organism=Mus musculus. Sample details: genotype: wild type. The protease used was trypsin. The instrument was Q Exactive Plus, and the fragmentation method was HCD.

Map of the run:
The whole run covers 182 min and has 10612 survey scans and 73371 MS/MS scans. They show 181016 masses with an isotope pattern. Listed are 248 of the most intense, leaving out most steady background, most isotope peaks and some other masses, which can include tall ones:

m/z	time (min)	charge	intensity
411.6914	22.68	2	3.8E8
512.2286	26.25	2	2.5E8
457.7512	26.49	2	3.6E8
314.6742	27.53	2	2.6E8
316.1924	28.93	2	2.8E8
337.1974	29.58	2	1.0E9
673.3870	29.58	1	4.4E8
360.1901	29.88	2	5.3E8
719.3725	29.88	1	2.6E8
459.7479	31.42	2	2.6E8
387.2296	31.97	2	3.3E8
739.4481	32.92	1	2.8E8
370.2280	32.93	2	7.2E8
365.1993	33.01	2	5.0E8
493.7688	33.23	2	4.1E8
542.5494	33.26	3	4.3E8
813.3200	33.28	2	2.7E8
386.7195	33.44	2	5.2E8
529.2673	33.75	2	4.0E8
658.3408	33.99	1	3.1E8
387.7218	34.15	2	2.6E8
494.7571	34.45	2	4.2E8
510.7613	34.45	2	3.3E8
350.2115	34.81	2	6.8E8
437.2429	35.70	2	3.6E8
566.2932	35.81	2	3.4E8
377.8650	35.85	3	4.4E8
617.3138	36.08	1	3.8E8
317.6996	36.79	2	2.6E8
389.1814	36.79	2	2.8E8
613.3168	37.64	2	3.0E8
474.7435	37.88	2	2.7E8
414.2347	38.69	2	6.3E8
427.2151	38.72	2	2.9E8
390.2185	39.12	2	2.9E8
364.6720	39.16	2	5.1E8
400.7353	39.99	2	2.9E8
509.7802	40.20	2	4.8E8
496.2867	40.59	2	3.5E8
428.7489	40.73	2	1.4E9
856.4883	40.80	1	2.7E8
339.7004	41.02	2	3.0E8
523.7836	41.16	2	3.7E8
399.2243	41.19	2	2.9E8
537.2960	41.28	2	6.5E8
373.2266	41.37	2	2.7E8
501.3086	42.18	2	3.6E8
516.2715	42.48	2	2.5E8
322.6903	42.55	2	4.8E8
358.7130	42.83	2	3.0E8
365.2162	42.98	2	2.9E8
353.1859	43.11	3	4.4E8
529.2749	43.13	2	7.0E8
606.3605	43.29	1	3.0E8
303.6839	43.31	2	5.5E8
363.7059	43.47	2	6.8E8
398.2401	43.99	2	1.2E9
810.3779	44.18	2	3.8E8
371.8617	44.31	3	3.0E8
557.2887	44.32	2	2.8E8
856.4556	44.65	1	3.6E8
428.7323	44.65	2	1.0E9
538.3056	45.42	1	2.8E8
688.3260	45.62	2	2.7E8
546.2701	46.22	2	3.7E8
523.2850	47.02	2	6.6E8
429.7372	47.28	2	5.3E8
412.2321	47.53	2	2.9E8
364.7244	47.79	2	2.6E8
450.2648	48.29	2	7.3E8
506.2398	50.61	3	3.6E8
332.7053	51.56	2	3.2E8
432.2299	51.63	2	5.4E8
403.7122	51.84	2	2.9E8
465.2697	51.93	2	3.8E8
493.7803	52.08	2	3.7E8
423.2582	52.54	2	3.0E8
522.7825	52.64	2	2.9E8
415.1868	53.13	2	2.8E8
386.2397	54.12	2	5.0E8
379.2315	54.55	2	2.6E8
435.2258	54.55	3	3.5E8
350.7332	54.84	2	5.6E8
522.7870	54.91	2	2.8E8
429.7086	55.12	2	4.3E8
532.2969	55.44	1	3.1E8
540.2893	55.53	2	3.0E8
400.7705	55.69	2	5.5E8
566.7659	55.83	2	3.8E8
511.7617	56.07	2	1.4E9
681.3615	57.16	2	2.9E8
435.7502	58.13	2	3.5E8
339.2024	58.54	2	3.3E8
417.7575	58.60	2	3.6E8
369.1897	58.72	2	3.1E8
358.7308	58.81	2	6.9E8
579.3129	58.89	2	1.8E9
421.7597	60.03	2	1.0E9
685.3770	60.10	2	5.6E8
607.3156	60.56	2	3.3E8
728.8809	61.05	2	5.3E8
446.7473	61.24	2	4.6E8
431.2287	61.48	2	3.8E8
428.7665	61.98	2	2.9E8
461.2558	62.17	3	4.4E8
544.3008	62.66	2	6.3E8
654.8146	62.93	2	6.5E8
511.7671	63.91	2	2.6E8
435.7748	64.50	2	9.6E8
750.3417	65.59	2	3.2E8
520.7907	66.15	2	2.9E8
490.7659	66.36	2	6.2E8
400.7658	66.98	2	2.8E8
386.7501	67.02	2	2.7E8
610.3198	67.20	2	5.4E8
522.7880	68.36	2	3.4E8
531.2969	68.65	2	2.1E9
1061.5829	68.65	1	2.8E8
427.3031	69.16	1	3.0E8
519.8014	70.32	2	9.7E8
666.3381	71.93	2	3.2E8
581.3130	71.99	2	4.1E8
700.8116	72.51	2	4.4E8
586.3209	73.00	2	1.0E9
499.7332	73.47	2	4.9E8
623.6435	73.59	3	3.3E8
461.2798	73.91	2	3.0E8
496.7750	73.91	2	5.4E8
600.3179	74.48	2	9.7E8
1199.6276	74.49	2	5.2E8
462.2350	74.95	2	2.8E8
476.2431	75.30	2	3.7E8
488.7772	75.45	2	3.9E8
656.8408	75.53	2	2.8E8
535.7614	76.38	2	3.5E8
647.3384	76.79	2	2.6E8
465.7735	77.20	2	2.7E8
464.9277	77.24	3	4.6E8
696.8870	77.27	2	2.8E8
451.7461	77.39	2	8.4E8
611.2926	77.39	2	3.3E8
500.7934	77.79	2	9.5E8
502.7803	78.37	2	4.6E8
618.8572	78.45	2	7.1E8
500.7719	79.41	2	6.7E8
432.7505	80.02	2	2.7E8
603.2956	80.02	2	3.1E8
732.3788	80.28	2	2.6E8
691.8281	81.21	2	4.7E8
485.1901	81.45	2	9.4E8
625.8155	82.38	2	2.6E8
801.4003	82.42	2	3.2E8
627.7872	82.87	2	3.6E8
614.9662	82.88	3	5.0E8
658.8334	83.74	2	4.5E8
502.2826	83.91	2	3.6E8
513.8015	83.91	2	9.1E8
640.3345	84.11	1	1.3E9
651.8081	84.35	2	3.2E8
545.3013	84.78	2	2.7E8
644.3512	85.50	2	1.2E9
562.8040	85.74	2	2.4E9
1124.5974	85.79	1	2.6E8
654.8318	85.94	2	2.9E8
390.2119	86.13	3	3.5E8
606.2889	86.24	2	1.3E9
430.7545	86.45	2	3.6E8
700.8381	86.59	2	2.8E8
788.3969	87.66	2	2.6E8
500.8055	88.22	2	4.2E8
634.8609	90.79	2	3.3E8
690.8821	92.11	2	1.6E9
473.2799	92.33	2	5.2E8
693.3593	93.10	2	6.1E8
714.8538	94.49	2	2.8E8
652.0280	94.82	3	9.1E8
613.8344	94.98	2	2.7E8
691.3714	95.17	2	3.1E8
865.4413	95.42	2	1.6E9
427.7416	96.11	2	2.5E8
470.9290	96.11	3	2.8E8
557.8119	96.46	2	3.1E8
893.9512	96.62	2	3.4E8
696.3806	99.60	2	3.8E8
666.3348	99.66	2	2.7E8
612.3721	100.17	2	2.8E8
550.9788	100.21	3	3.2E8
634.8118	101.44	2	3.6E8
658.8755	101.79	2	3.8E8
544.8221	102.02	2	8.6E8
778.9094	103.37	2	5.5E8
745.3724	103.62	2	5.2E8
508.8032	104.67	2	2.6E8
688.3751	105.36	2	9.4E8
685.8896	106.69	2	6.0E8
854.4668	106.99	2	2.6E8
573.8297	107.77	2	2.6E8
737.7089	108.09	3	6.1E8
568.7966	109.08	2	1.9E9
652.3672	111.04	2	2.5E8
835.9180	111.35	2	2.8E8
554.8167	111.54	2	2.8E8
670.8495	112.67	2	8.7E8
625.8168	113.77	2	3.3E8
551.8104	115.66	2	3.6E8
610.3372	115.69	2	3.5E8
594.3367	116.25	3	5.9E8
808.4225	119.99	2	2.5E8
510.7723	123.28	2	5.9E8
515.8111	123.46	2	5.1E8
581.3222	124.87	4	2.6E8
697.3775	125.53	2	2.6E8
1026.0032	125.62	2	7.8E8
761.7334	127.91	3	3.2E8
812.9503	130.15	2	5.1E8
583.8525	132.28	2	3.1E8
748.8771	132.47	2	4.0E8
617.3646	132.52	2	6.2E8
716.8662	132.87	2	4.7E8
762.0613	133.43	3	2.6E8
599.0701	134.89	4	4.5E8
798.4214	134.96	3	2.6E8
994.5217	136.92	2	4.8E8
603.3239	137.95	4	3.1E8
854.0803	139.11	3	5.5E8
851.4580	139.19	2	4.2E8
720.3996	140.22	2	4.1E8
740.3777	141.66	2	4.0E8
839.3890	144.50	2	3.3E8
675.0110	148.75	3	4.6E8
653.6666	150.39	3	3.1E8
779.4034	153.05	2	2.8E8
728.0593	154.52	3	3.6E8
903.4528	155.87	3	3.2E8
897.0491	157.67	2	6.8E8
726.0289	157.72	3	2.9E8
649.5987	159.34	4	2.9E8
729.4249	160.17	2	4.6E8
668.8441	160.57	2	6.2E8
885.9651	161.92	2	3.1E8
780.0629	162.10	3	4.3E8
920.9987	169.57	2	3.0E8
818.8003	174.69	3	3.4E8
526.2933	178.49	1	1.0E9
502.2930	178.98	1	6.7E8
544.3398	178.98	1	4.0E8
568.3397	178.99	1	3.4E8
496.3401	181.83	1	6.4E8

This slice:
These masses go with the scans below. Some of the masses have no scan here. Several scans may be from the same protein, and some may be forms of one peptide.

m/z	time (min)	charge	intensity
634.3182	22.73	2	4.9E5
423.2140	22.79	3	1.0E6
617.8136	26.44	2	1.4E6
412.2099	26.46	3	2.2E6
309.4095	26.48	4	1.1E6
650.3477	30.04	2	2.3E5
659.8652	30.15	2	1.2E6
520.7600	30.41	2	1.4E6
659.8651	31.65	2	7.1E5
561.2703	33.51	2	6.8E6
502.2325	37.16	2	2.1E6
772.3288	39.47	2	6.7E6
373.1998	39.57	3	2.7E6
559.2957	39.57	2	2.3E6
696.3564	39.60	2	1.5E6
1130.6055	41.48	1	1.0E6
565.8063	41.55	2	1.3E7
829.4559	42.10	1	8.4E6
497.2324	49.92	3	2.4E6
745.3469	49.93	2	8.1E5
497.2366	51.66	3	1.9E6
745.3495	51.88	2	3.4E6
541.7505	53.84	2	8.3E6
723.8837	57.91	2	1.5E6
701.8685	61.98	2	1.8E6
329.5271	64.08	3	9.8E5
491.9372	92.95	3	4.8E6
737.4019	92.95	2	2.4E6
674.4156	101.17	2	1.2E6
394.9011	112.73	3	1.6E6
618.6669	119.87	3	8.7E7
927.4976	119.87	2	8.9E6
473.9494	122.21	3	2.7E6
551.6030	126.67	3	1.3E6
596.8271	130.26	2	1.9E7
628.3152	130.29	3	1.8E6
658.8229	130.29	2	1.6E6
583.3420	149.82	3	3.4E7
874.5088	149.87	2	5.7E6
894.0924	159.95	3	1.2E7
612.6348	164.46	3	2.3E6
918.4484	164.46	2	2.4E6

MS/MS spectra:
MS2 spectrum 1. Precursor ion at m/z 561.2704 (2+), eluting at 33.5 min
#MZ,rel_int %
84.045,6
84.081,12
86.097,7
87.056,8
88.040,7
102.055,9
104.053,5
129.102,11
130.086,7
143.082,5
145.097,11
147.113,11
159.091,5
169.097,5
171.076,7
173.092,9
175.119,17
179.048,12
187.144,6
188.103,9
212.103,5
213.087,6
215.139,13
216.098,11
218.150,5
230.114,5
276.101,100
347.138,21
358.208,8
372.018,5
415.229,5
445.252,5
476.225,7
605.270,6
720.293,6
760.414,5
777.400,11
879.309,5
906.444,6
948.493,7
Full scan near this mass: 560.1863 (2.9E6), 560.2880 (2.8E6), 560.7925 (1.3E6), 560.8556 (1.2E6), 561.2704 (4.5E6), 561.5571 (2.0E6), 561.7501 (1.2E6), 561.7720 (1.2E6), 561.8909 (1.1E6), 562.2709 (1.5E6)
Call: NTETEESLAK [fairly confident]
Interpreted peaks: 84.081 [immonium K-NH3] | 147.113 [y1] | 129.102 [y1-H2O] | 777.400 [y7] | 216.098 [b2] | 102.055 [immonium E] | 188.103 [a2] | 87.056 [a1] | 86.097 [immonium L/I] | 130.086 [y1-NH3] | 906.444 [y8] | 84.045 [immonium E-H2O] | 218.150 [y2]

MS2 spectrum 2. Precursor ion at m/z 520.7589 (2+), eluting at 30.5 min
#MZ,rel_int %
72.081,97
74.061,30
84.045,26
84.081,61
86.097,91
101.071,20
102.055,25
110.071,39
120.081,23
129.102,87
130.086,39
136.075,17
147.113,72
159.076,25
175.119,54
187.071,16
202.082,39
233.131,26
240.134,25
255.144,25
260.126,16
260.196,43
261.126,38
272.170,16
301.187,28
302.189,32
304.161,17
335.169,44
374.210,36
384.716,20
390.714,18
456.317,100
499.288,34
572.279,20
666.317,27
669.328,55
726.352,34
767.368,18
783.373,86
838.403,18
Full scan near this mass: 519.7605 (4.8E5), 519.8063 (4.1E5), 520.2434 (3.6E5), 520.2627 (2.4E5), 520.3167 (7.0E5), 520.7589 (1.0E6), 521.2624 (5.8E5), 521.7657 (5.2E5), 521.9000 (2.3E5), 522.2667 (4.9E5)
Call: GTVGGPGGPEGR [confident]
Interpreted peaks: 72.081 [immonium V] | 783.373 [y9] | 669.328 [y7] | 175.119 [y1] | 335.169 [y7²⁺] | 726.352 [y8] | 74.061 [immonium T] | 84.045 [immonium E-H2O] | 102.055 [immonium E] | 159.076 [b2] | 240.134 [b3-H2O] | 572.279 [y6]

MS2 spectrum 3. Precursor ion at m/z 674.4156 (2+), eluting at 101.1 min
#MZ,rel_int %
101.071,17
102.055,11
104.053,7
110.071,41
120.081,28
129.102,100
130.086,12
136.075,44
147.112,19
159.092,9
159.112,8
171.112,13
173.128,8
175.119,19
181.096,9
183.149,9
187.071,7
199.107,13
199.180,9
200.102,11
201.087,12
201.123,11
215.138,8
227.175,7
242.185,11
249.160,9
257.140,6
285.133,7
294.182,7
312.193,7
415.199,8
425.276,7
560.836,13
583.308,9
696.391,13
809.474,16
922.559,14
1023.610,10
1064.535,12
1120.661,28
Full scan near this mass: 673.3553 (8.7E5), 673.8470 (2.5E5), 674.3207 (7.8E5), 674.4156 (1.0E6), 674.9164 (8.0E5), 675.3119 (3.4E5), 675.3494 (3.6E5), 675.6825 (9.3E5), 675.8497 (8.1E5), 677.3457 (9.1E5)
Call: KVPTIILSVSYK [confident]
Interpreted peaks: 129.102 [y1-H2O] | 136.075 [immonium Y] | 1120.661 [y10] | 147.112 [y1] | 809.474 [y7] | 922.559 [y8] | 560.836 [y10²⁺] | 696.391 [y6] | 130.086 [y1-NH3] | 1023.610 [y9] | 583.308 [y5] | 312.193 [int(PTI)] | 425.276 [int(PTII)] | 294.182 [int(PTI-H2O)]

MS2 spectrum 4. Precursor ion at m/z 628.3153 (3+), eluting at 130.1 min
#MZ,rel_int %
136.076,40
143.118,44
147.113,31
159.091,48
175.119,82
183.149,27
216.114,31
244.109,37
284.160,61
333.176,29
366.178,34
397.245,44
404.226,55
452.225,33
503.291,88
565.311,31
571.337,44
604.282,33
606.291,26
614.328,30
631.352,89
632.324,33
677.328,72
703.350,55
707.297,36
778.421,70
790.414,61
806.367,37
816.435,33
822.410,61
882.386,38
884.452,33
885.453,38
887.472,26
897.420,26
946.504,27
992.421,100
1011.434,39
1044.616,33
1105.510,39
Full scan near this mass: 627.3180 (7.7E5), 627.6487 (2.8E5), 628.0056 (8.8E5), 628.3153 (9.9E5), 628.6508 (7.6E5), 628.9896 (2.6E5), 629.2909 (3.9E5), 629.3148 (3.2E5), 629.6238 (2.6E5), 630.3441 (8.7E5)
Call: DLHPDEVADLFQVTQR [confident]
Interpreted peaks: 992.421 [b9] | 631.352 [y5] | 503.291 [y4] | 175.119 [y1] | 778.421 [y6] | 404.226 [y3] | 1105.510 [b10] | 806.367 [b7] | 707.297 [b6] | 366.178 [b3] | 884.452 [y15²⁺] | 614.328 [y5-NH3]

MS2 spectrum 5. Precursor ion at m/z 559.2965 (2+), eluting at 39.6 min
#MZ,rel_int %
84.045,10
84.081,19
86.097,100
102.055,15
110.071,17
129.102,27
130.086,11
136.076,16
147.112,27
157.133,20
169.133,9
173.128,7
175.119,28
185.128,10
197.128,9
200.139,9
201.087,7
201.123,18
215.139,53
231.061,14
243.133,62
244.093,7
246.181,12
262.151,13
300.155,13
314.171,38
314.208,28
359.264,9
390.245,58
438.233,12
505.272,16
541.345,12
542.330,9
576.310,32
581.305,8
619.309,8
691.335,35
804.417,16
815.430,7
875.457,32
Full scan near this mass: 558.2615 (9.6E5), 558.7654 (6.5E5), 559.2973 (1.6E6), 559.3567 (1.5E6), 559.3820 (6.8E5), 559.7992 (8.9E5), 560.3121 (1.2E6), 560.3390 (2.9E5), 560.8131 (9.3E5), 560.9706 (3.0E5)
Call: LEALDAN(deam)SRK [confident]
Interpreted peaks: 86.097 [immonium L/I] | 243.133 [b2] | 390.245 [y3] | 215.139 [a2] | 314.171 [b3] | 691.335 [y6] | 875.457 [y8] | 576.310 [y5] | 147.112 [y1] | 129.102 [y1-H2O] | 157.133 [int(AL-CO)] | 84.081 [immonium K-NH3] | 804.417 [y7] | 505.272 [y4] | 102.055 [immonium E] | 300.155 [int(ALD)] | 438.233 [y8²⁺] | 130.086 [y1-NH3] | 185.128 [int(AL)] | 84.045 [immonium E-H2O] | 201.087 [int(EA)]

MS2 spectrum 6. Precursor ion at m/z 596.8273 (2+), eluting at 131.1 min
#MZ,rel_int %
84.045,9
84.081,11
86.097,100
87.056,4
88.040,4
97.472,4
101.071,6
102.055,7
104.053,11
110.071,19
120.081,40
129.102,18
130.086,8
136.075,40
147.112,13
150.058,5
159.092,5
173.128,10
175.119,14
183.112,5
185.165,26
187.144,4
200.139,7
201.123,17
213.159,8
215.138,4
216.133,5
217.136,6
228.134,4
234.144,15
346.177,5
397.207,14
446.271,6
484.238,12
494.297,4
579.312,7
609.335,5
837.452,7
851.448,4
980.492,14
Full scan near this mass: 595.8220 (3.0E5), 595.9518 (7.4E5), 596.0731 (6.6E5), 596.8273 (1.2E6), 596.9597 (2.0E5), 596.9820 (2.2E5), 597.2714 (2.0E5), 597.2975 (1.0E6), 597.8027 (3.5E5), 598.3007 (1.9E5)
Call: none found

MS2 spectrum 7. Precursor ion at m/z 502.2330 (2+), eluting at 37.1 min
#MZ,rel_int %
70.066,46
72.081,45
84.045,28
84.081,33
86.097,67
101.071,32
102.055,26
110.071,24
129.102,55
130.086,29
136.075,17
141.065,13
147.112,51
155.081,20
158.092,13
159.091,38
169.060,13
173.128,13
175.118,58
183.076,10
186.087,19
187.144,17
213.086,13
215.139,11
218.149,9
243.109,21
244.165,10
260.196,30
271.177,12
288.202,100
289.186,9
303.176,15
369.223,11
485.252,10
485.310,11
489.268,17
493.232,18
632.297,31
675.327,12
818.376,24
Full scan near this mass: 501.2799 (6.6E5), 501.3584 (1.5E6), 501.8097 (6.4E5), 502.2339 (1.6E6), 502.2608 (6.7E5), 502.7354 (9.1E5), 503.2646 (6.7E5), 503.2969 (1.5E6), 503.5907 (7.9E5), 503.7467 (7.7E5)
Call: QAEGEAEAAK [fairly confident]
Interpreted peaks: 129.102 [y1-H2O] | 147.112 [y1] | 84.081 [immonium K-NH3] | 101.071 [a1] | 130.086 [y1-NH3] | 84.045 [immonium E-H2O] | 102.055 [immonium E] | 493.232 [parent-H2O²⁺] | 489.268 [y5] | 675.327 [y7] | 271.177 [y3-H2O] | 183.076 [b2-NH3] | 289.186 [y3] | 218.149 [y2]

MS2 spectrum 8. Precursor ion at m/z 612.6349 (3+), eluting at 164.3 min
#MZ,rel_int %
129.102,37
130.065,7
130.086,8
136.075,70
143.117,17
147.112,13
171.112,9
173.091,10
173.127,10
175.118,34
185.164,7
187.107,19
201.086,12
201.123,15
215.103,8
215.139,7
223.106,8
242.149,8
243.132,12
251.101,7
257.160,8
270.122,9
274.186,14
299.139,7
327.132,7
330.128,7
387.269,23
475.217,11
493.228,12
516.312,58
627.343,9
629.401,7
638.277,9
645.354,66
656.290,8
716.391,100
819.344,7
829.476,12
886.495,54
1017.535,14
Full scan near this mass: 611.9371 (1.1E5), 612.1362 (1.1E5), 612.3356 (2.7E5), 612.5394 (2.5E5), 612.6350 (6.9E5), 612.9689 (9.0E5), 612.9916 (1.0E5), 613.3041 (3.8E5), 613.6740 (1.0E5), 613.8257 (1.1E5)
Call: YSLEYYMGLAEELVR [confident]
Interpreted peaks: 716.391 [y6] | 136.075 [immonium Y] | 645.354 [y5] | 516.312 [y4] | 886.495 [y8] | 175.118 [y1] | 387.269 [y3] | 143.117 [int(GL-CO)] | 201.123 [int(SL)] | 1017.535 [y9] | 274.186 [y2] | 829.476 [y7] | 201.086 [int(AE)] | 243.132 [int(LE)] | 493.228 [b4] | 475.217 [b4-H2O] | 173.127 [int(SL-CO)] | 173.091 [int(AE-CO)] | 171.112 [int(GL)] | 627.343 [y5-H2O] | 638.277 [b5-H2O] | 242.149 [int(GLA)] | 656.290 [b5] | 257.160 [y2-NH3] | 223.106 [a2] | 330.128 [int(AEE)] | 299.139 [int(YY-CO)] | 215.139 [int(LE-CO)] | 251.101 [b2] | 327.132 [int(YY)]

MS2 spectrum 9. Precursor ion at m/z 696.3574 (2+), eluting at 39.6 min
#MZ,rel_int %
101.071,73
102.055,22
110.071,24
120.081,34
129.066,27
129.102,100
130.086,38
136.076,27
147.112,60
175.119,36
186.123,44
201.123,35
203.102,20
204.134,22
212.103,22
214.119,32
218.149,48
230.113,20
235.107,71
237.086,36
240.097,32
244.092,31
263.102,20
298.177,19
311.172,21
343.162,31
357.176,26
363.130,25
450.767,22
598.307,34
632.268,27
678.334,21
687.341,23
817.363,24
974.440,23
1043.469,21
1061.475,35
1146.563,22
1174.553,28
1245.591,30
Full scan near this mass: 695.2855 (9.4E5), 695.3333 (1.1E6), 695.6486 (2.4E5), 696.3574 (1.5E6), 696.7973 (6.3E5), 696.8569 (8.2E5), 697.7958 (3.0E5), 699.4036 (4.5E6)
Call: LRN(deam)TETEESLAK [leaning]
Interpreted peaks: 129.102 [y1-H2O] | 147.112 [y1] | 218.149 [y2] | 130.086 [y1-NH3] | 1061.475 [b9] | 201.123 [y2-NH3] | 1245.591 [b11] | 1174.553 [b10] | 687.341 [parent-H2O²⁺] | 974.440 [b8] | 1146.563 [a10] | 102.055 [immonium E] | 1043.469 [b9-H2O]

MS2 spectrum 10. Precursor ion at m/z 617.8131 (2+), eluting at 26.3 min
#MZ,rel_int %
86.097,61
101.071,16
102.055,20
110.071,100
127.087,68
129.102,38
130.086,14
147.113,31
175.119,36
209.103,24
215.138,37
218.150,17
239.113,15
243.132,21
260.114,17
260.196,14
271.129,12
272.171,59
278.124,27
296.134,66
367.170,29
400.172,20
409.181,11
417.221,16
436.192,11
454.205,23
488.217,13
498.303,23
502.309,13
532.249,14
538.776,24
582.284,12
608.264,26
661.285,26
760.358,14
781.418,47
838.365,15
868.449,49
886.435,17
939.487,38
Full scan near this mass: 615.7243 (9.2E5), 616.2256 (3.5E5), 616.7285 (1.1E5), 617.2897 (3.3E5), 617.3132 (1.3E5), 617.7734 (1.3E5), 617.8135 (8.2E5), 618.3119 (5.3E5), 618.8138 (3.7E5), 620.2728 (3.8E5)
Call: ASHASPADTHLK [confident]
Interpreted peaks: 110.071 [immonium H] | 296.134 [b3] | 86.097 [immonium L/I] | 868.449 [y8] | 781.418 [y7] | 939.487 [y9] | 129.102 [y1-H2O] | 147.113 [y1] | 367.170 [b4] | 278.124 [b3-H2O] | 209.103 [int(HA)] | 538.776 [y10²⁺] | 498.303 [y4] | 454.205 [b5] | 838.365 [b9] | 239.113 [int(TH)] | 130.086 [y1-NH3] | 260.196 [y2] | 488.217 [b10²⁺] | 436.192 [b5-H2O]
Further peaks fit a co-eluting peptide: QSEEVEDGGGAR [z=2] - 175.119 [y1] | 417.221 [y5] | 532.249 [y6] | 661.285 [y7] | 760.358 [y8]

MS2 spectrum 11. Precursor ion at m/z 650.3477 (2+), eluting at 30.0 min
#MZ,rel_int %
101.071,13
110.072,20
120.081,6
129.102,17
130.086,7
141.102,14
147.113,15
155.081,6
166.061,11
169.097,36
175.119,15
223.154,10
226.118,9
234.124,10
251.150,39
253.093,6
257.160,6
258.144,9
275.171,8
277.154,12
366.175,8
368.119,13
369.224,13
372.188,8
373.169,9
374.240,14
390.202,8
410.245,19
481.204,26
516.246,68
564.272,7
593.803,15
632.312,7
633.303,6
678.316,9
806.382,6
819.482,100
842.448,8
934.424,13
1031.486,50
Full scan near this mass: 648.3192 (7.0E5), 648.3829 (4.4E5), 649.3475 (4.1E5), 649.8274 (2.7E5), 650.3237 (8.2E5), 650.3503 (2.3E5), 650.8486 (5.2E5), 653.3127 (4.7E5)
Call: LHDDPPQKPPR [fairly confident]
Interpreted peaks: 819.482 [y7] | 251.150 [b2] | 481.204 [b4] | 110.072 [immonium H] | 410.245 [y7²⁺] | 175.119 [y1] | 593.803 [y10²⁺] | 101.071 [immonium Q] | 368.119 [int(HDD)] | 369.224 [y3] | 223.154 [a2] | 366.175 [b3]

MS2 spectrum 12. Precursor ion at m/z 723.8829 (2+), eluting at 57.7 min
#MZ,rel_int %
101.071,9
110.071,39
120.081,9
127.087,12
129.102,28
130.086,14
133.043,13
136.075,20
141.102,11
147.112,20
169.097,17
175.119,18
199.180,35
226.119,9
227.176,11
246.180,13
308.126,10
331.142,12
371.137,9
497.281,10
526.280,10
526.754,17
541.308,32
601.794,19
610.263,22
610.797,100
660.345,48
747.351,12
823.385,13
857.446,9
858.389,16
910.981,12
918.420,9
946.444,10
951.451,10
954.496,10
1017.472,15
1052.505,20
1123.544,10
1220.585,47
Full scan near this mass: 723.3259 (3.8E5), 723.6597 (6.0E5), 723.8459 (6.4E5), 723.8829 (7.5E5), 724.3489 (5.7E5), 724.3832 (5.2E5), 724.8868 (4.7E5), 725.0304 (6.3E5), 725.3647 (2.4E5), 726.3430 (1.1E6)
Call: IIPATQEEDRFK [confident]
Interpreted peaks: 610.797 [y10²⁺] | 1220.585 [y10] | 199.180 [a2] | 129.102 [y1-H2O] | 147.112 [y1] | 1052.505 [y8] | 601.794 [y10-H2O²⁺] | 526.754 [y8²⁺] | 169.097 [int(PA)] | 130.086 [y1-NH3] | 823.385 [y6] | 141.102 [int(PA-CO)] | 227.176 [b2] | 951.451 [y7] | 1123.544 [y9] | 101.071 [immonium Q] | 120.081 [immonium F]

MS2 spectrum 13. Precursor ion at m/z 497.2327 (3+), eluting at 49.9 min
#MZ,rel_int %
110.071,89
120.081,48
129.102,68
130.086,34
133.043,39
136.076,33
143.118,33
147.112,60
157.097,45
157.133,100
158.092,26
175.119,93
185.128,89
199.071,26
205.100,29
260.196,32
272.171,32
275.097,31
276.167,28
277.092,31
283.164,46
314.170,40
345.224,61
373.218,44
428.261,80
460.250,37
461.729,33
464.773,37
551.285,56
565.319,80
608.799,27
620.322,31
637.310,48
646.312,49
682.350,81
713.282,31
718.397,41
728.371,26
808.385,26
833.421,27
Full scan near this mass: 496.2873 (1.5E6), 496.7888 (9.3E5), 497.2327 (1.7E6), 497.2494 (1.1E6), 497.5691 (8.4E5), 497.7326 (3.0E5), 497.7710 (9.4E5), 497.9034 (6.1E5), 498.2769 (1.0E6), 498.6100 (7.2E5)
Call: ESGN(deam)GRELGEDGLR [confident]
Interpreted peaks: 175.119 [y1] | 345.224 [y3] | 551.285 [y10²⁺] | 646.312 [y6] | 637.310 [y12²⁺] | 460.250 [y4] | 713.282 [b7-H2O] | 608.799 [y11²⁺] | 199.071 [b2-H2O] | 158.092 [y1-NH3]

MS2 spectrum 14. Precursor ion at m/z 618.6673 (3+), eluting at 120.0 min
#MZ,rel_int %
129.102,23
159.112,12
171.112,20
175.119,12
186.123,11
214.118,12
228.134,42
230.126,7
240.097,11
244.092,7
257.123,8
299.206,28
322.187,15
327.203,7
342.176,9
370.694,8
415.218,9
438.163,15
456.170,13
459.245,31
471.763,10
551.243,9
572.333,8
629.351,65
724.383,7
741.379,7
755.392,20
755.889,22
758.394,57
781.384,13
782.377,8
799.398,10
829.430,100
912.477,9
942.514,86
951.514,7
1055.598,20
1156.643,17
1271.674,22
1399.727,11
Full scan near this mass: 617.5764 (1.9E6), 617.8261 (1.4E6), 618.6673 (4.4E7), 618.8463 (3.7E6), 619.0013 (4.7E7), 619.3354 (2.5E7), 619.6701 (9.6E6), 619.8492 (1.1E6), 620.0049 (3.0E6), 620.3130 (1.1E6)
Call: IGGVQQDTILAEGLHFR [confident]
Interpreted peaks: 829.430 [y7] | 942.514 [y8] | 629.351 [y5] | 758.394 [y6] | 228.134 [b3] | 459.245 [y3] | 299.206 [a4] | 755.889 [y13-NH3²⁺] | 1271.674 [y11] | 755.392 [y13-H2O²⁺] | 1055.598 [y9] | 171.112 [b2] | 1156.643 [y10] | 322.187 [y2] | 781.384 [b8-H2O] | 175.119 [y1] | 214.118 [int(GGV)] | 1399.727 [y12] | 799.398 [b8] | 471.763 [y8²⁺] | 912.477 [b9] | 342.176 [int(GGVQ)] | 415.218 [y7²⁺] | 370.694 [y6-H2O²⁺] | 572.333 [y4] | 257.123 [int(QQ)] | 230.126 [y3²⁺] | 327.203 [b4] | 244.092 [int(QD)]

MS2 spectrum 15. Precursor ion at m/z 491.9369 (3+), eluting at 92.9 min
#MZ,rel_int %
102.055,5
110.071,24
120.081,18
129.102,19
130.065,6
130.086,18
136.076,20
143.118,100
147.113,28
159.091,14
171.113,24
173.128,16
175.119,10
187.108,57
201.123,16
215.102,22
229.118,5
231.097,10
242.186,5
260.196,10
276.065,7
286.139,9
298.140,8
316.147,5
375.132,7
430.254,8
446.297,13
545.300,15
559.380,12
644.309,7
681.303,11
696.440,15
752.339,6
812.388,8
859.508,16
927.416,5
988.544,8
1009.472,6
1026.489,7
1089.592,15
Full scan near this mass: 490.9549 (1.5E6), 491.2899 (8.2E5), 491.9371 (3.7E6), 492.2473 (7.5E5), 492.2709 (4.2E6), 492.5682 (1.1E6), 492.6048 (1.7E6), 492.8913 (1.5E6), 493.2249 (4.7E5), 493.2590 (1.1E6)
Call: AVDVTEYHLSVIK [confident]
Interpreted peaks: 143.118 [a2] | 187.108 [int(SV)] | 147.113 [y1] | 171.113 [b2] | 110.071 [immonium H] | 215.102 [int(VD)] | 136.076 [immonium Y] | 129.102 [y1-H2O] | 130.086 [y1-NH3] | 173.128 [int(VT-CO)] | 201.123 [int(VT)] | 859.508 [y7] | 696.440 [y6] | 545.300 [y9²⁺] | 1089.592 [y9] | 446.297 [y4] | 559.380 [y5] | 260.196 [y2] | 231.097 [int(TE)] | 286.139 [b3] | 988.544 [y8] | 430.254 [y7²⁺] | 102.055 [immonium E] | 242.186 [y2-H2O]

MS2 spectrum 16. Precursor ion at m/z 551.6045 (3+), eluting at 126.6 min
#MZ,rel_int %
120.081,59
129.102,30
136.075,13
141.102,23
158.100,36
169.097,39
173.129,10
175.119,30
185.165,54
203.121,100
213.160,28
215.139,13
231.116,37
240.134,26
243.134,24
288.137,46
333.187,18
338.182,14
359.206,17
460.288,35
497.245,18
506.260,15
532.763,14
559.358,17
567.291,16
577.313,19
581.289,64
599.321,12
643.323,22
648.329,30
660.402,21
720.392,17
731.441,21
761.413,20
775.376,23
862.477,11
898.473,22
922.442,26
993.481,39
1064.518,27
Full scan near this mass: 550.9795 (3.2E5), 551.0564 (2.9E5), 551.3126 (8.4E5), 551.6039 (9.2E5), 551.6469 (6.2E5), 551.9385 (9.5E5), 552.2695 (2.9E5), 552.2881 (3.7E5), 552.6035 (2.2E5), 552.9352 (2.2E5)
Call: FITEPEGATEMGTLR as its M+1 isotope [tentative]
Interpreted peaks: 581.289 [y11²⁺] | 120.081 [immonium F] | 175.119 [y1] | 1064.518 [y10] | 532.763 [y10²⁺]

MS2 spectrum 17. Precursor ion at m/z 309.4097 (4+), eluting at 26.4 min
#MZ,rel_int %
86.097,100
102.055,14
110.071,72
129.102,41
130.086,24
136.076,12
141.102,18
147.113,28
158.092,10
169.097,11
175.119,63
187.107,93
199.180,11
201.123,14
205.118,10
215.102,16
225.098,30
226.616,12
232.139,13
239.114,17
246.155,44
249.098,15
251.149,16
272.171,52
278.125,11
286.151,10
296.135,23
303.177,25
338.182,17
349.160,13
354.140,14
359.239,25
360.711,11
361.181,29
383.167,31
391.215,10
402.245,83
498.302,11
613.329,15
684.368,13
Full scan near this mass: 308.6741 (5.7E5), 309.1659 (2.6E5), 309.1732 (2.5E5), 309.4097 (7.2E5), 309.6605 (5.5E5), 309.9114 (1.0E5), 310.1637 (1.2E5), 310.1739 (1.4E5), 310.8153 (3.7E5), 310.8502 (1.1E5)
Same neutral mass as scan 10, in a different charge state and at about the same time. The peaks in common include scan 10's b3, y1 and y4.
Call: ASHASPADTHLK [confident]
Interpreted peaks: 86.097 [immonium L/I] | 110.071 [immonium H] | 129.102 [y1-H2O] | 383.167 [int(SHAS)] | 147.113 [y1] | 130.086 [y1-NH3] | 296.135 [b3] | 613.329 [y5] | 354.140 [int(DTH)] | 349.160 [b4-H2O] | 684.368 [y6] | 498.302 [y4] | 278.125 [b3-H2O] | 205.118 [y5³⁺] | 391.215 [y7²⁺]

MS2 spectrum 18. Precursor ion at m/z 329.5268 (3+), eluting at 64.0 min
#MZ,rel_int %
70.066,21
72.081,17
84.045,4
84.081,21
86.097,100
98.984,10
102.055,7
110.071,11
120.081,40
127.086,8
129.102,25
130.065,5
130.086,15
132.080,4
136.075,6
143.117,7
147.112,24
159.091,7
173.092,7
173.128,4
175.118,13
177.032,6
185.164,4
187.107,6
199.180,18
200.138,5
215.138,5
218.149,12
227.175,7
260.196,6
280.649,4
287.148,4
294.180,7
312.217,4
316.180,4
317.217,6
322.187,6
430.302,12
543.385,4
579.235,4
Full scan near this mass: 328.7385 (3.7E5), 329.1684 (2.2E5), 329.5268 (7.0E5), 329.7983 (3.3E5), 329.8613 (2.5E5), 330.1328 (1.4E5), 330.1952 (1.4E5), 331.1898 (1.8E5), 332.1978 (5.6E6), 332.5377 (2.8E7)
Call: LLEHSFIK [confident]
Interpreted peaks: 86.097 [immonium L/I] | 120.081 [immonium F] | 129.102 [y1-H2O] | 147.112 [y1] | 84.081 [immonium K-NH3] | 199.180 [a2] | 130.086 [y1-NH3] | 110.071 [immonium H] | 102.055 [immonium E] | 227.175 [b2] | 260.196 [y2] | 84.045 [immonium E-H2O] | 316.180 [y5²⁺]

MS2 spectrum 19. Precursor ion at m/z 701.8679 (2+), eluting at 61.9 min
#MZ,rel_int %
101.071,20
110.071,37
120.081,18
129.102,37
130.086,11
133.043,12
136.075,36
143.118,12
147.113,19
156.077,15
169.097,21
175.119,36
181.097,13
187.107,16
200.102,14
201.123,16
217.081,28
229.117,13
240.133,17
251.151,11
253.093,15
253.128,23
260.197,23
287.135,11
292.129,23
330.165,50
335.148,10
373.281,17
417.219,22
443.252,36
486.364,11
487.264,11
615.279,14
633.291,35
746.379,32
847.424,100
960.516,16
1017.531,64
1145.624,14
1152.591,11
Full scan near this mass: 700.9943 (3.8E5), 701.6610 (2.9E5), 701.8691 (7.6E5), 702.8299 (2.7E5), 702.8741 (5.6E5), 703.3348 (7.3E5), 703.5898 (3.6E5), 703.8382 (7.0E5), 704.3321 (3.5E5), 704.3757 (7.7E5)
Call: VSAQGITLTDNQR [confident]
Interpreted peaks: 847.424 [y7] | 1017.531 [y9] | 330.165 [int(LTD)] | 175.119 [y1] | 633.291 [y5] | 746.379 [y6] | 417.219 [y3] | 169.097 [b2-H2O] | 101.071 [immonium Q] | 240.133 [b3-H2O] | 187.107 [b2] | 960.516 [y8] | 615.279 [y5-H2O] | 287.135 [int(SAQ)]

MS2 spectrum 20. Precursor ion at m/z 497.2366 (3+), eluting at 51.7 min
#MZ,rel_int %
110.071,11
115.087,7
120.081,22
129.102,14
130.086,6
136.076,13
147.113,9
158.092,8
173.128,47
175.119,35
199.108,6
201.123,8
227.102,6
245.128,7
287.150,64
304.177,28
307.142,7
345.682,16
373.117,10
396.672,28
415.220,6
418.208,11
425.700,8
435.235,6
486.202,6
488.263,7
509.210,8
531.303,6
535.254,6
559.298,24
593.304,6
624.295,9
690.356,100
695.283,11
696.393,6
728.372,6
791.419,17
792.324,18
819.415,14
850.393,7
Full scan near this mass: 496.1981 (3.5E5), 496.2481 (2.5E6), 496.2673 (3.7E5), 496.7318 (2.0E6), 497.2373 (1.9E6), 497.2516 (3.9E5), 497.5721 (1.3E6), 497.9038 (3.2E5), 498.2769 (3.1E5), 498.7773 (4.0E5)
Call: GGHSSTLPESFENK [tentative]
Interpreted peaks: 120.081 [immonium F] | 129.102 [y1-H2O] | 110.071 [immonium H] | 147.113 [y1] | 624.295 [y5] | 425.700 [y7²⁺] | 509.210 [b6-H2O] | 850.393 [y7] | 130.086 [y1-NH3]

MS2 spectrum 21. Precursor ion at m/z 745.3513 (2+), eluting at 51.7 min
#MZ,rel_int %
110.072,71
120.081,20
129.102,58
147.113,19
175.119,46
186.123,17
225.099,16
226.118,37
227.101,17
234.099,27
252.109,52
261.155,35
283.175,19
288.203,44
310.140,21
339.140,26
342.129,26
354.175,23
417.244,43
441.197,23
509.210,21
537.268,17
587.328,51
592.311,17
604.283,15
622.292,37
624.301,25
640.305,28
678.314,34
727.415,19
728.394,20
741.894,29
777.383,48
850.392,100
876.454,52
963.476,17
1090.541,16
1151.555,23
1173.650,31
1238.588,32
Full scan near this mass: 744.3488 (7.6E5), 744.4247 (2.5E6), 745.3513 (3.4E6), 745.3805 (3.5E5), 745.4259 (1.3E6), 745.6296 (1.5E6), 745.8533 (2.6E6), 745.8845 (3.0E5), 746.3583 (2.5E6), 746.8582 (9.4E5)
Call: GGHSSTLPESFENK [confident]
Interpreted peaks: 850.392 [y7] | 110.072 [immonium H] | 129.102 [y1-H2O] | 252.109 [b3] | 622.292 [b7-H2O] | 261.155 [y2] | 1238.588 [y11] | 640.305 [b7] | 234.099 [b3-H2O] | 339.140 [b4] | 624.301 [y5] | 1151.555 [y10] | 509.210 [b6-H2O] | 120.081 [immonium F] | 147.113 [y1] | 963.476 [y8] | 537.268 [y4] | 227.101 [int(PE)] | 225.099 [int(HS)]

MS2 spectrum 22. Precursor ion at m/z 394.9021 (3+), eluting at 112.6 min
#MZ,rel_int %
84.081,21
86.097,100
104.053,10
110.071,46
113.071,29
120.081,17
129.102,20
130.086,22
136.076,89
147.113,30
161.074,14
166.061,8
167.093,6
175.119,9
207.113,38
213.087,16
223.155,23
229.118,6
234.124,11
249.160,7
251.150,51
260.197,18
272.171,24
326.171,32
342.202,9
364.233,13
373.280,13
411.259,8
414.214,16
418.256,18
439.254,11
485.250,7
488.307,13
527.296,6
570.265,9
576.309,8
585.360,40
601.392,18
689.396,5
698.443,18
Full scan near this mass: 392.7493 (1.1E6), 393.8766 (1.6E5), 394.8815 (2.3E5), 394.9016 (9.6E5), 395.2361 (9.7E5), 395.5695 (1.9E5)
Call: AYLHIPDIIK [confident]
Interpreted peaks: 86.097 [immonium L/I] | 136.076 [immonium Y] | 251.150 [int(LH)] | 110.071 [immonium H] | 585.360 [y5] | 207.113 [a2] | 326.171 [int(IPD)] | 147.113 [y1] | 223.155 [int(LH-CO)] | 130.086 [y1-NH3] | 84.081 [immonium K-NH3] | 129.102 [y1-H2O] | 418.256 [y7²⁺] | 260.197 [y2] | 698.443 [y6] | 213.087 [int(PD)] | 414.214 [int(YLH)] | 364.233 [int(LHI)] | 488.307 [y4] | 373.280 [y3] | 439.254 [int(IPDI)] | 234.124 [b4-H2O²⁺] | 342.202 [int(DII)] | 485.250 [b4] | 229.118 [int(DI)] | 527.296 [int(YLHI)]

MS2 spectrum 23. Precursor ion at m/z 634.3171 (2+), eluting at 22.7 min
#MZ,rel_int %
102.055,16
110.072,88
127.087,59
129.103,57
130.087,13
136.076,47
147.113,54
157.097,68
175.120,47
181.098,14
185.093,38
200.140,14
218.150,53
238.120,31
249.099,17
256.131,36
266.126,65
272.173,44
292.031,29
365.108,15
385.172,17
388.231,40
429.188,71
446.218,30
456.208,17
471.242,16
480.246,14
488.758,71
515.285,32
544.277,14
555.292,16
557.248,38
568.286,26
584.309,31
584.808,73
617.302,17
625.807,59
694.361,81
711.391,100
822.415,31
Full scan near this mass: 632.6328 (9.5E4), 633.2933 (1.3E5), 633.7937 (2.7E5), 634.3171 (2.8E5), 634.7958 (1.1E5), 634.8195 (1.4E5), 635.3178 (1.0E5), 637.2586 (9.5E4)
Call: YQHQPGERPR [confident]
Interpreted peaks: 711.391 [y6] | 110.072 [immonium H] | 694.361 [y6-NH3] | 488.758 [y8²⁺] | 429.188 [b3] | 266.126 [int(QH)] | 625.807 [parent-NH3²⁺] | 136.076 [immonium Y] | 175.120 [y1] | 272.173 [y2] | 557.248 [b4] | 102.055 [immonium E] | 544.277 [y9-NH3²⁺] | 480.246 [y8-NH3²⁺]

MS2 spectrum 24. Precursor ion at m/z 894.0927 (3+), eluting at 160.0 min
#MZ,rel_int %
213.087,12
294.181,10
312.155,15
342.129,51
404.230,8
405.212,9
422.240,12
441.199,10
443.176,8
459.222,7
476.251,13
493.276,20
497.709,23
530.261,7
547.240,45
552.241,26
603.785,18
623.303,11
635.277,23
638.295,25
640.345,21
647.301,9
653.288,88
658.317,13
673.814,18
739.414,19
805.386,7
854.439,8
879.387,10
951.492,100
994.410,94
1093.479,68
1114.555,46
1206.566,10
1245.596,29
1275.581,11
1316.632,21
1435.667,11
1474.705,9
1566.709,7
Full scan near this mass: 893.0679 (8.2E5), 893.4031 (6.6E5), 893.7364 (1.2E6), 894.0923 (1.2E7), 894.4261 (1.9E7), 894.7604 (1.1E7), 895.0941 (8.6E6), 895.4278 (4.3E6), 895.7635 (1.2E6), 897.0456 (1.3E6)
Call: HGEEVTPEDVLSAAMYPDVFAQFK [confident]
Interpreted peaks: 951.492 [y8] | 994.410 [b9] | 653.288 [b6] | 1093.479 [b10] | 342.129 [int(PED)] | 1114.555 [y9] | 547.240 [b10²⁺] | 1245.596 [y10] | 552.241 [b5] | 638.295 [b12-H2O²⁺] | 635.277 [b6-H2O] | 497.709 [b9²⁺] | 1316.632 [y11] | 640.345 [y5] | 493.276 [y4] | 739.414 [y6] | 603.785 [b11²⁺] | 673.814 [b13-H2O²⁺] | 312.155 [int(PDV)] | 476.251 [y8²⁺] | 658.317 [int(PDVFAQ)] | 422.240 [y3] | 213.087 [int(PD)] | 623.303 [y10²⁺] | 1435.667 [b14] | 1275.581 [b12-H2O] | 1206.566 [b11] | 879.387 [b8] | 294.181 [y2] | 441.199 [int(PEDV)] | 1474.705 [y13] | 405.212 [y3-NH3] | 647.301 [b12²⁺] | 404.230 [y3-H2O] | 854.439 [y7] | 443.176 [int(TPED)] | 530.261 [int(PDVFA)] | 1566.709 [b15] | 459.222 [int(PDVF)]

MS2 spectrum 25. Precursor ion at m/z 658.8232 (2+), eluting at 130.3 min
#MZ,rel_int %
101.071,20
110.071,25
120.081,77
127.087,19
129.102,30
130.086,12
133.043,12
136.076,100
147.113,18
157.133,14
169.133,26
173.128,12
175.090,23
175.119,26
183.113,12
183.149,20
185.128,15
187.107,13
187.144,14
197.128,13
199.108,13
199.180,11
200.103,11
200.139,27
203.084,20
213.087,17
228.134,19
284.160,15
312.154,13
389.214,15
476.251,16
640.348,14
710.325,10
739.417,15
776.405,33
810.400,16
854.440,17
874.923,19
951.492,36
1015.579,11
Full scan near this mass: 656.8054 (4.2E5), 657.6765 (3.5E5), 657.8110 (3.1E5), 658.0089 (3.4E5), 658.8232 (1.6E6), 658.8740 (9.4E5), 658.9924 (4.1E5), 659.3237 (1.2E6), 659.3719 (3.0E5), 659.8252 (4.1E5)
Compared with scan 24, the neutral mass is about 1363.62 Da lighter. Recurring here: that scan's y5, y6, y7, y8 and y8²⁺. Moved by the same mass: that scan's b15 to 203.084 (b2 here).
Call: AMYPDVFAQFK [confident]
Interpreted peaks: 136.076 [immonium Y] | 120.081 [immonium F] | 951.492 [y8] | 129.102 [y1-H2O] | 175.090 [a2] | 203.084 [b2] | 101.071 [immonium Q] | 147.113 [y1] | 854.440 [y7] | 213.087 [int(PD)] | 476.251 [y8²⁺] | 739.417 [y6] | 640.348 [y5] | 312.154 [int(PDV)] | 130.086 [y1-NH3] | 200.103 [int(AQ)]

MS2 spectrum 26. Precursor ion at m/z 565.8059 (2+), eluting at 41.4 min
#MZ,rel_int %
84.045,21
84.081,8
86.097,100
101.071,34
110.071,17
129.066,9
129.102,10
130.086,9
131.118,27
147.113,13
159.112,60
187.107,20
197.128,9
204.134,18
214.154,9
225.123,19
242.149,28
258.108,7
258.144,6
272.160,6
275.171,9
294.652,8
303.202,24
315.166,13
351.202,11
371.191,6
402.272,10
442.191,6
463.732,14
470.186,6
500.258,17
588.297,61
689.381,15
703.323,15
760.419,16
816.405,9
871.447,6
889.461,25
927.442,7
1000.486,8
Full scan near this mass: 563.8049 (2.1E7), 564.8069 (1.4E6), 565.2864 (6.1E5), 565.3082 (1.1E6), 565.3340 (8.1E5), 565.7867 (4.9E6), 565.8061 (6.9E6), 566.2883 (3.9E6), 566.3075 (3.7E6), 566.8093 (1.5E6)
Call: KSVIDPSEQK [confident]
Interpreted peaks: 86.097 [immonium L/I] | 588.297 [y5] | 101.071 [immonium Q] | 84.045 [immonium E-H2O] | 703.323 [y6] | 147.113 [y1] | 129.102 [y1-H2O] | 275.171 [y2] | 130.086 [y1-NH3] | 816.405 [y7] | 84.081 [immonium K-NH3] | 294.652 [y5²⁺] | 442.191 [int(PSEQ)] | 258.144 [y2-NH3] | 272.160 [b5²⁺]

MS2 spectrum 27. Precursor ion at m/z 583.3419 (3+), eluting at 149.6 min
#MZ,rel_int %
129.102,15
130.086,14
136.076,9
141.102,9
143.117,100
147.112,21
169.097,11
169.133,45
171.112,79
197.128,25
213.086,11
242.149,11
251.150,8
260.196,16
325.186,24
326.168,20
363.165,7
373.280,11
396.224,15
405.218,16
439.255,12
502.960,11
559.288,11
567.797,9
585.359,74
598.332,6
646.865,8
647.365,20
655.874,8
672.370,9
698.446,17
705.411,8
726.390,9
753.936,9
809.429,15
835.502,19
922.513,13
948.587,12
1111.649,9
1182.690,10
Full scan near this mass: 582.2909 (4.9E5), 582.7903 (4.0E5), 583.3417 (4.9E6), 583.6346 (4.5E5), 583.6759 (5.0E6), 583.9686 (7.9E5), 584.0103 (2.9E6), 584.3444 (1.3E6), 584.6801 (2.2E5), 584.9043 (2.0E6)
Relative to scan 22, the neutral mass is about 565.32 Da heavier. Recurring here: that scan's y1, y2, y3, y5 and y6.
Call: GLAPVQAYLHIPDIIK [confident]
Interpreted peaks: 143.117 [a2] | 171.112 [b2] | 585.359 [y5] | 169.133 [int(PV-CO)] | 197.128 [int(PV)] | 325.186 [int(PVQ)] | 147.112 [y1] | 647.365 [y11-NH3²⁺] | 326.168 [int(IPD)] | 835.502 [y7] | 698.446 [y6] | 260.196 [y2] | 129.102 [y1-H2O] | 396.224 [int(APVQ)] | 130.086 [y1-NH3] | 948.587 [y8] | 439.255 [int(IPDI)] | 373.280 [y3] | 242.149 [b3] | 169.097 [int(AP)] | 502.960 [y13³⁺] | 559.288 [int(PVQAY)] | 213.086 [int(PD)] | 1182.690 [y10] | 136.076 [immonium Y] | 1111.649 [y9] | 141.102 [int(AP-CO)] | 672.370 [int(PVQAYL)] | 753.936 [y13²⁺] | 705.411 [y12²⁺] | 655.874 [y11²⁺] | 251.150 [int(LH)] | 646.865 [y11-H2O²⁺] | 363.165 [int(QAY)]

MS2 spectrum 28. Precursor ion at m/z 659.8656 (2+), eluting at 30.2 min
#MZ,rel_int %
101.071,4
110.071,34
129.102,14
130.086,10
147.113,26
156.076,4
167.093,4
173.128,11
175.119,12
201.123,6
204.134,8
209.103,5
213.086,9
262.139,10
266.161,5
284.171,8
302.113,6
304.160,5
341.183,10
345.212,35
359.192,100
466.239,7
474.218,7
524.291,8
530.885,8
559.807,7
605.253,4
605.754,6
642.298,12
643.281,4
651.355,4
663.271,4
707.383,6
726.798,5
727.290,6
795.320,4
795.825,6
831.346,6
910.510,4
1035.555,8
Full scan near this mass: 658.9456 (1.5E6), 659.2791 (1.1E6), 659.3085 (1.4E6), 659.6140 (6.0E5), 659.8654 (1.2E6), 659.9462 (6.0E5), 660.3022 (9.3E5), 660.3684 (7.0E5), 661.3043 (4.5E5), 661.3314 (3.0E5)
Call: TVAH(cam)IQTVQHK [leaning]
Interpreted peaks: 110.071 [immonium H] | 147.113 [y1] | 129.102 [y1-H2O] | 173.128 [a2] | 130.086 [y1-NH3] | 284.171 [y2] | 1035.555 [b9] | 524.291 [y8²⁺] | 559.807 [y9²⁺] | 466.239 [b4] | 201.123 [b2] | 707.383 [b6] | 266.161 [y2-H2O] | 101.071 [immonium Q] | 651.355 [parent-NH3²⁺]

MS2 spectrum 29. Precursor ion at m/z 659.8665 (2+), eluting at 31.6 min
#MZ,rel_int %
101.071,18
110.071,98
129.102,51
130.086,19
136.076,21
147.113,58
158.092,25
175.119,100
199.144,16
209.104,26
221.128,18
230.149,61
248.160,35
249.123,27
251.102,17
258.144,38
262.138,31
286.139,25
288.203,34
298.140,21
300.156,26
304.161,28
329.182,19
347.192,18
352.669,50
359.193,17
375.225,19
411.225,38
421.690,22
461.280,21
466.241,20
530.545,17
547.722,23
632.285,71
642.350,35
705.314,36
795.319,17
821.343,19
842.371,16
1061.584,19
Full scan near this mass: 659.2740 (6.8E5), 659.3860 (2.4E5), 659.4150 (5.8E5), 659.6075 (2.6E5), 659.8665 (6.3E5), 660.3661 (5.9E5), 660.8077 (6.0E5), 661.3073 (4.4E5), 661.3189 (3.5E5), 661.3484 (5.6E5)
Call: no confident match

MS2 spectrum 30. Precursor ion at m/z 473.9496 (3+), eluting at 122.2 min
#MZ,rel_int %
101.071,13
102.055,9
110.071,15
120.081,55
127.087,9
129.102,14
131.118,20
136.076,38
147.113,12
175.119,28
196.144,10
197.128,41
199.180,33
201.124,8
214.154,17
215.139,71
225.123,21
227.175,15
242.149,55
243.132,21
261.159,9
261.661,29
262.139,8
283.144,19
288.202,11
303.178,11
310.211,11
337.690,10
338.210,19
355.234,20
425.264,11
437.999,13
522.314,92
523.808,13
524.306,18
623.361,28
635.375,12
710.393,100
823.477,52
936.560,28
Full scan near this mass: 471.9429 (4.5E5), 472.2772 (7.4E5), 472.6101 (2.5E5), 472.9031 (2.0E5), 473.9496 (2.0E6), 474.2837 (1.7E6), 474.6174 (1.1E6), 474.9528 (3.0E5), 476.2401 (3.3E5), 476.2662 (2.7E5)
Call: ELLQLLSTPHLR [confident]
Interpreted peaks: 710.393 [y6] | 522.314 [y4] | 215.139 [a2] | 242.149 [int(LQ)] | 823.477 [y7] | 199.180 [int(LL-CO)] | 261.661 [y4²⁺] | 623.361 [y5] | 936.560 [y8] | 175.119 [y1] | 225.123 [b2-H2O] | 243.132 [b2] | 355.234 [int(LLQ)] | 338.210 [b3-H2O] | 524.306 [y9-NH3²⁺] | 214.154 [int(LQ-CO)] | 110.071 [immonium H] | 227.175 [int(LL)] | 523.808 [y9-H2O²⁺] | 101.071 [immonium Q] | 288.202 [y2] | 303.178 [y5-H2O²⁺] | 425.264 [y3] | 102.055 [a1] | 201.124 [int(LS)]

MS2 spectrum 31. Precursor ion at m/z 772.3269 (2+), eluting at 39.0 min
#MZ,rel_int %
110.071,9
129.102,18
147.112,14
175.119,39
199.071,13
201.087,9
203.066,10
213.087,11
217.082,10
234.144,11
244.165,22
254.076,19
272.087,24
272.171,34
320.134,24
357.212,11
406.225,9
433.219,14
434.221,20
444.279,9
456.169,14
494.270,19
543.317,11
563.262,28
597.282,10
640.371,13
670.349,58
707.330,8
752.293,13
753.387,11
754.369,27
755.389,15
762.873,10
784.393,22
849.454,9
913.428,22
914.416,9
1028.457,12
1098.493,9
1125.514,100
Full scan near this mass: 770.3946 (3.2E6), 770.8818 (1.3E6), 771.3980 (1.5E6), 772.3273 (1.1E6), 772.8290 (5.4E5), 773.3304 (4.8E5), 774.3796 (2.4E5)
Call: DSSEPDENPATEPR [confident]
Interpreted peaks: 1125.514 [y10] | 670.349 [y6] | 175.119 [y1] | 272.171 [y2] | 563.262 [y10²⁺] | 272.087 [b3-H2O] | 784.393 [y7] | 913.428 [y8] | 456.169 [int(PDEN)] | 199.071 [int(SE-H2O)] | 1028.457 [y9] | 213.087 [int(PD)] | 203.066 [b2] | 217.082 [int(SE)]

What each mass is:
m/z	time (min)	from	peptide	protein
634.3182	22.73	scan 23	YQHQPGERPR	Mpp3
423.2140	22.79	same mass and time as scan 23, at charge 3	YQHQPGERPR	Mpp3
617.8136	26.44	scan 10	ASHASPADTHLK	Homer2
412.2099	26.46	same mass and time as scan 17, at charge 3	ASHASPADTHLK	Homer2
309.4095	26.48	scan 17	ASHASPADTHLK	Homer2
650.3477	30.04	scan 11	LHDDPPQKPPR	Anks1b
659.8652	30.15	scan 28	TVAH(cam)IQTVQHK (uncertain)	Acadl, if the peptide is right
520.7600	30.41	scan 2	GTVGGPGGPEGR	Slc12a9
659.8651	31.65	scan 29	no label	-
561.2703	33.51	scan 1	NTETEESLAK	Guk1
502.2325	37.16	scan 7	QAEGEAEAAK	Phb2
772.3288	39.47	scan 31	DSSEPDENPATEPR	Hepacam
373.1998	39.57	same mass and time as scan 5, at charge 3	LEALDAN(deam)SRK	Clta
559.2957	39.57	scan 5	LEALDAN(deam)SRK	Clta
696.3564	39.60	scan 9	LRN(deam)TETEESLAK (uncertain)	Guk1, if the peptide is right
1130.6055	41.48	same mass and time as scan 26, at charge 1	KSVIDPSEQK	a variant or close relative of Anks1b
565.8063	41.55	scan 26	KSVIDPSEQK	a variant or close relative of Anks1b
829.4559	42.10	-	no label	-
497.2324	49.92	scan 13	ESGN(deam)GRELGEDGLR	Aldh1b1
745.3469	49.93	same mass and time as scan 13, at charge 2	ESGN(deam)GRELGEDGLR	Aldh1b1
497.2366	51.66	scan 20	GGHSSTLPESFENK (uncertain)	Anks1b, if the peptide is right
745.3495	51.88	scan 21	GGHSSTLPESFENK	Anks1b
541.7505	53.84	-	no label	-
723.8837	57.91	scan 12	IIPATQEEDRFK	Mpp3
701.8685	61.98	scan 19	VSAQGITLTDNQR	Tns3 (or a close relative)
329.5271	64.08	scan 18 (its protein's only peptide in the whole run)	LLEHSFIK	Map2k7 (rests on one peptide)
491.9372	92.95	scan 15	AVDVTEYHLSVIK	Syt12
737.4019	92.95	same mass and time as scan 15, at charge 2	AVDVTEYHLSVIK	Syt12
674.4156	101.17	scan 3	KVPTIILSVSYK	Anks1b
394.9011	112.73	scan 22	AYLHIPDIIK	Pc
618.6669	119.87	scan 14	IGGVQQDTILAEGLHFR	Phb2
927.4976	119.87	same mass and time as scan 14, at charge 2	IGGVQQDTILAEGLHFR	Phb2
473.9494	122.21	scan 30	ELLQLLSTPHLR	Mpp3
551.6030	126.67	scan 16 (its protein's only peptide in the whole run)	FITEPEGATEMGTLR as its M+1 isotope (uncertain)	Cgn, if the peptide is right (rests on one peptide)
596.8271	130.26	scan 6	no label	-
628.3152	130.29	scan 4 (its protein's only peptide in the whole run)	DLHPDEVADLFQVTQR	Fhit (rests on one peptide)
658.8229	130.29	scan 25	AMYPDVFAQFK	Pc
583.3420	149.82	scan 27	GLAPVQAYLHIPDIIK	Pc
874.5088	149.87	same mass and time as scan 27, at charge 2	GLAPVQAYLHIPDIIK	Pc
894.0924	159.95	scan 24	HGEEVTPEDVLSAAMYPDVFAQFK	Pc
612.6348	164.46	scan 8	YSLEYYMGLAEELVR	Pc
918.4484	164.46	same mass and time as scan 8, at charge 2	YSLEYYMGLAEELVR	Pc

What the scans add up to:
- Scans 3, 11, 21 and 26: 4 peptides of Ankyrin repeat and sterile alpha motif domain-containing protein 1B (Anks1b, Q8BIZ1) or of its close relatives. Scan 20 may belong here too.
- Scans 7 and 14: 2 peptides of Prohibitin-2 (Phb2, O35129). These scans cover residues 55-71 and 227-236 of its 299 residues.
- Scans 8, 22, 24, 25 and 27: 5 peptides of Pyruvate carboxylase, mitochondrial (Pc, Q05920). These scans cover residues 89-104, 718-732 and 998-1021 of its 1178 residues.
- Scans 12, 23 and 30: 3 peptides of MAGUK p55 subfamily member 3 (Mpp3, O88910). These scans cover residues 90-101, 214-225 and 377-386 of its 568 residues.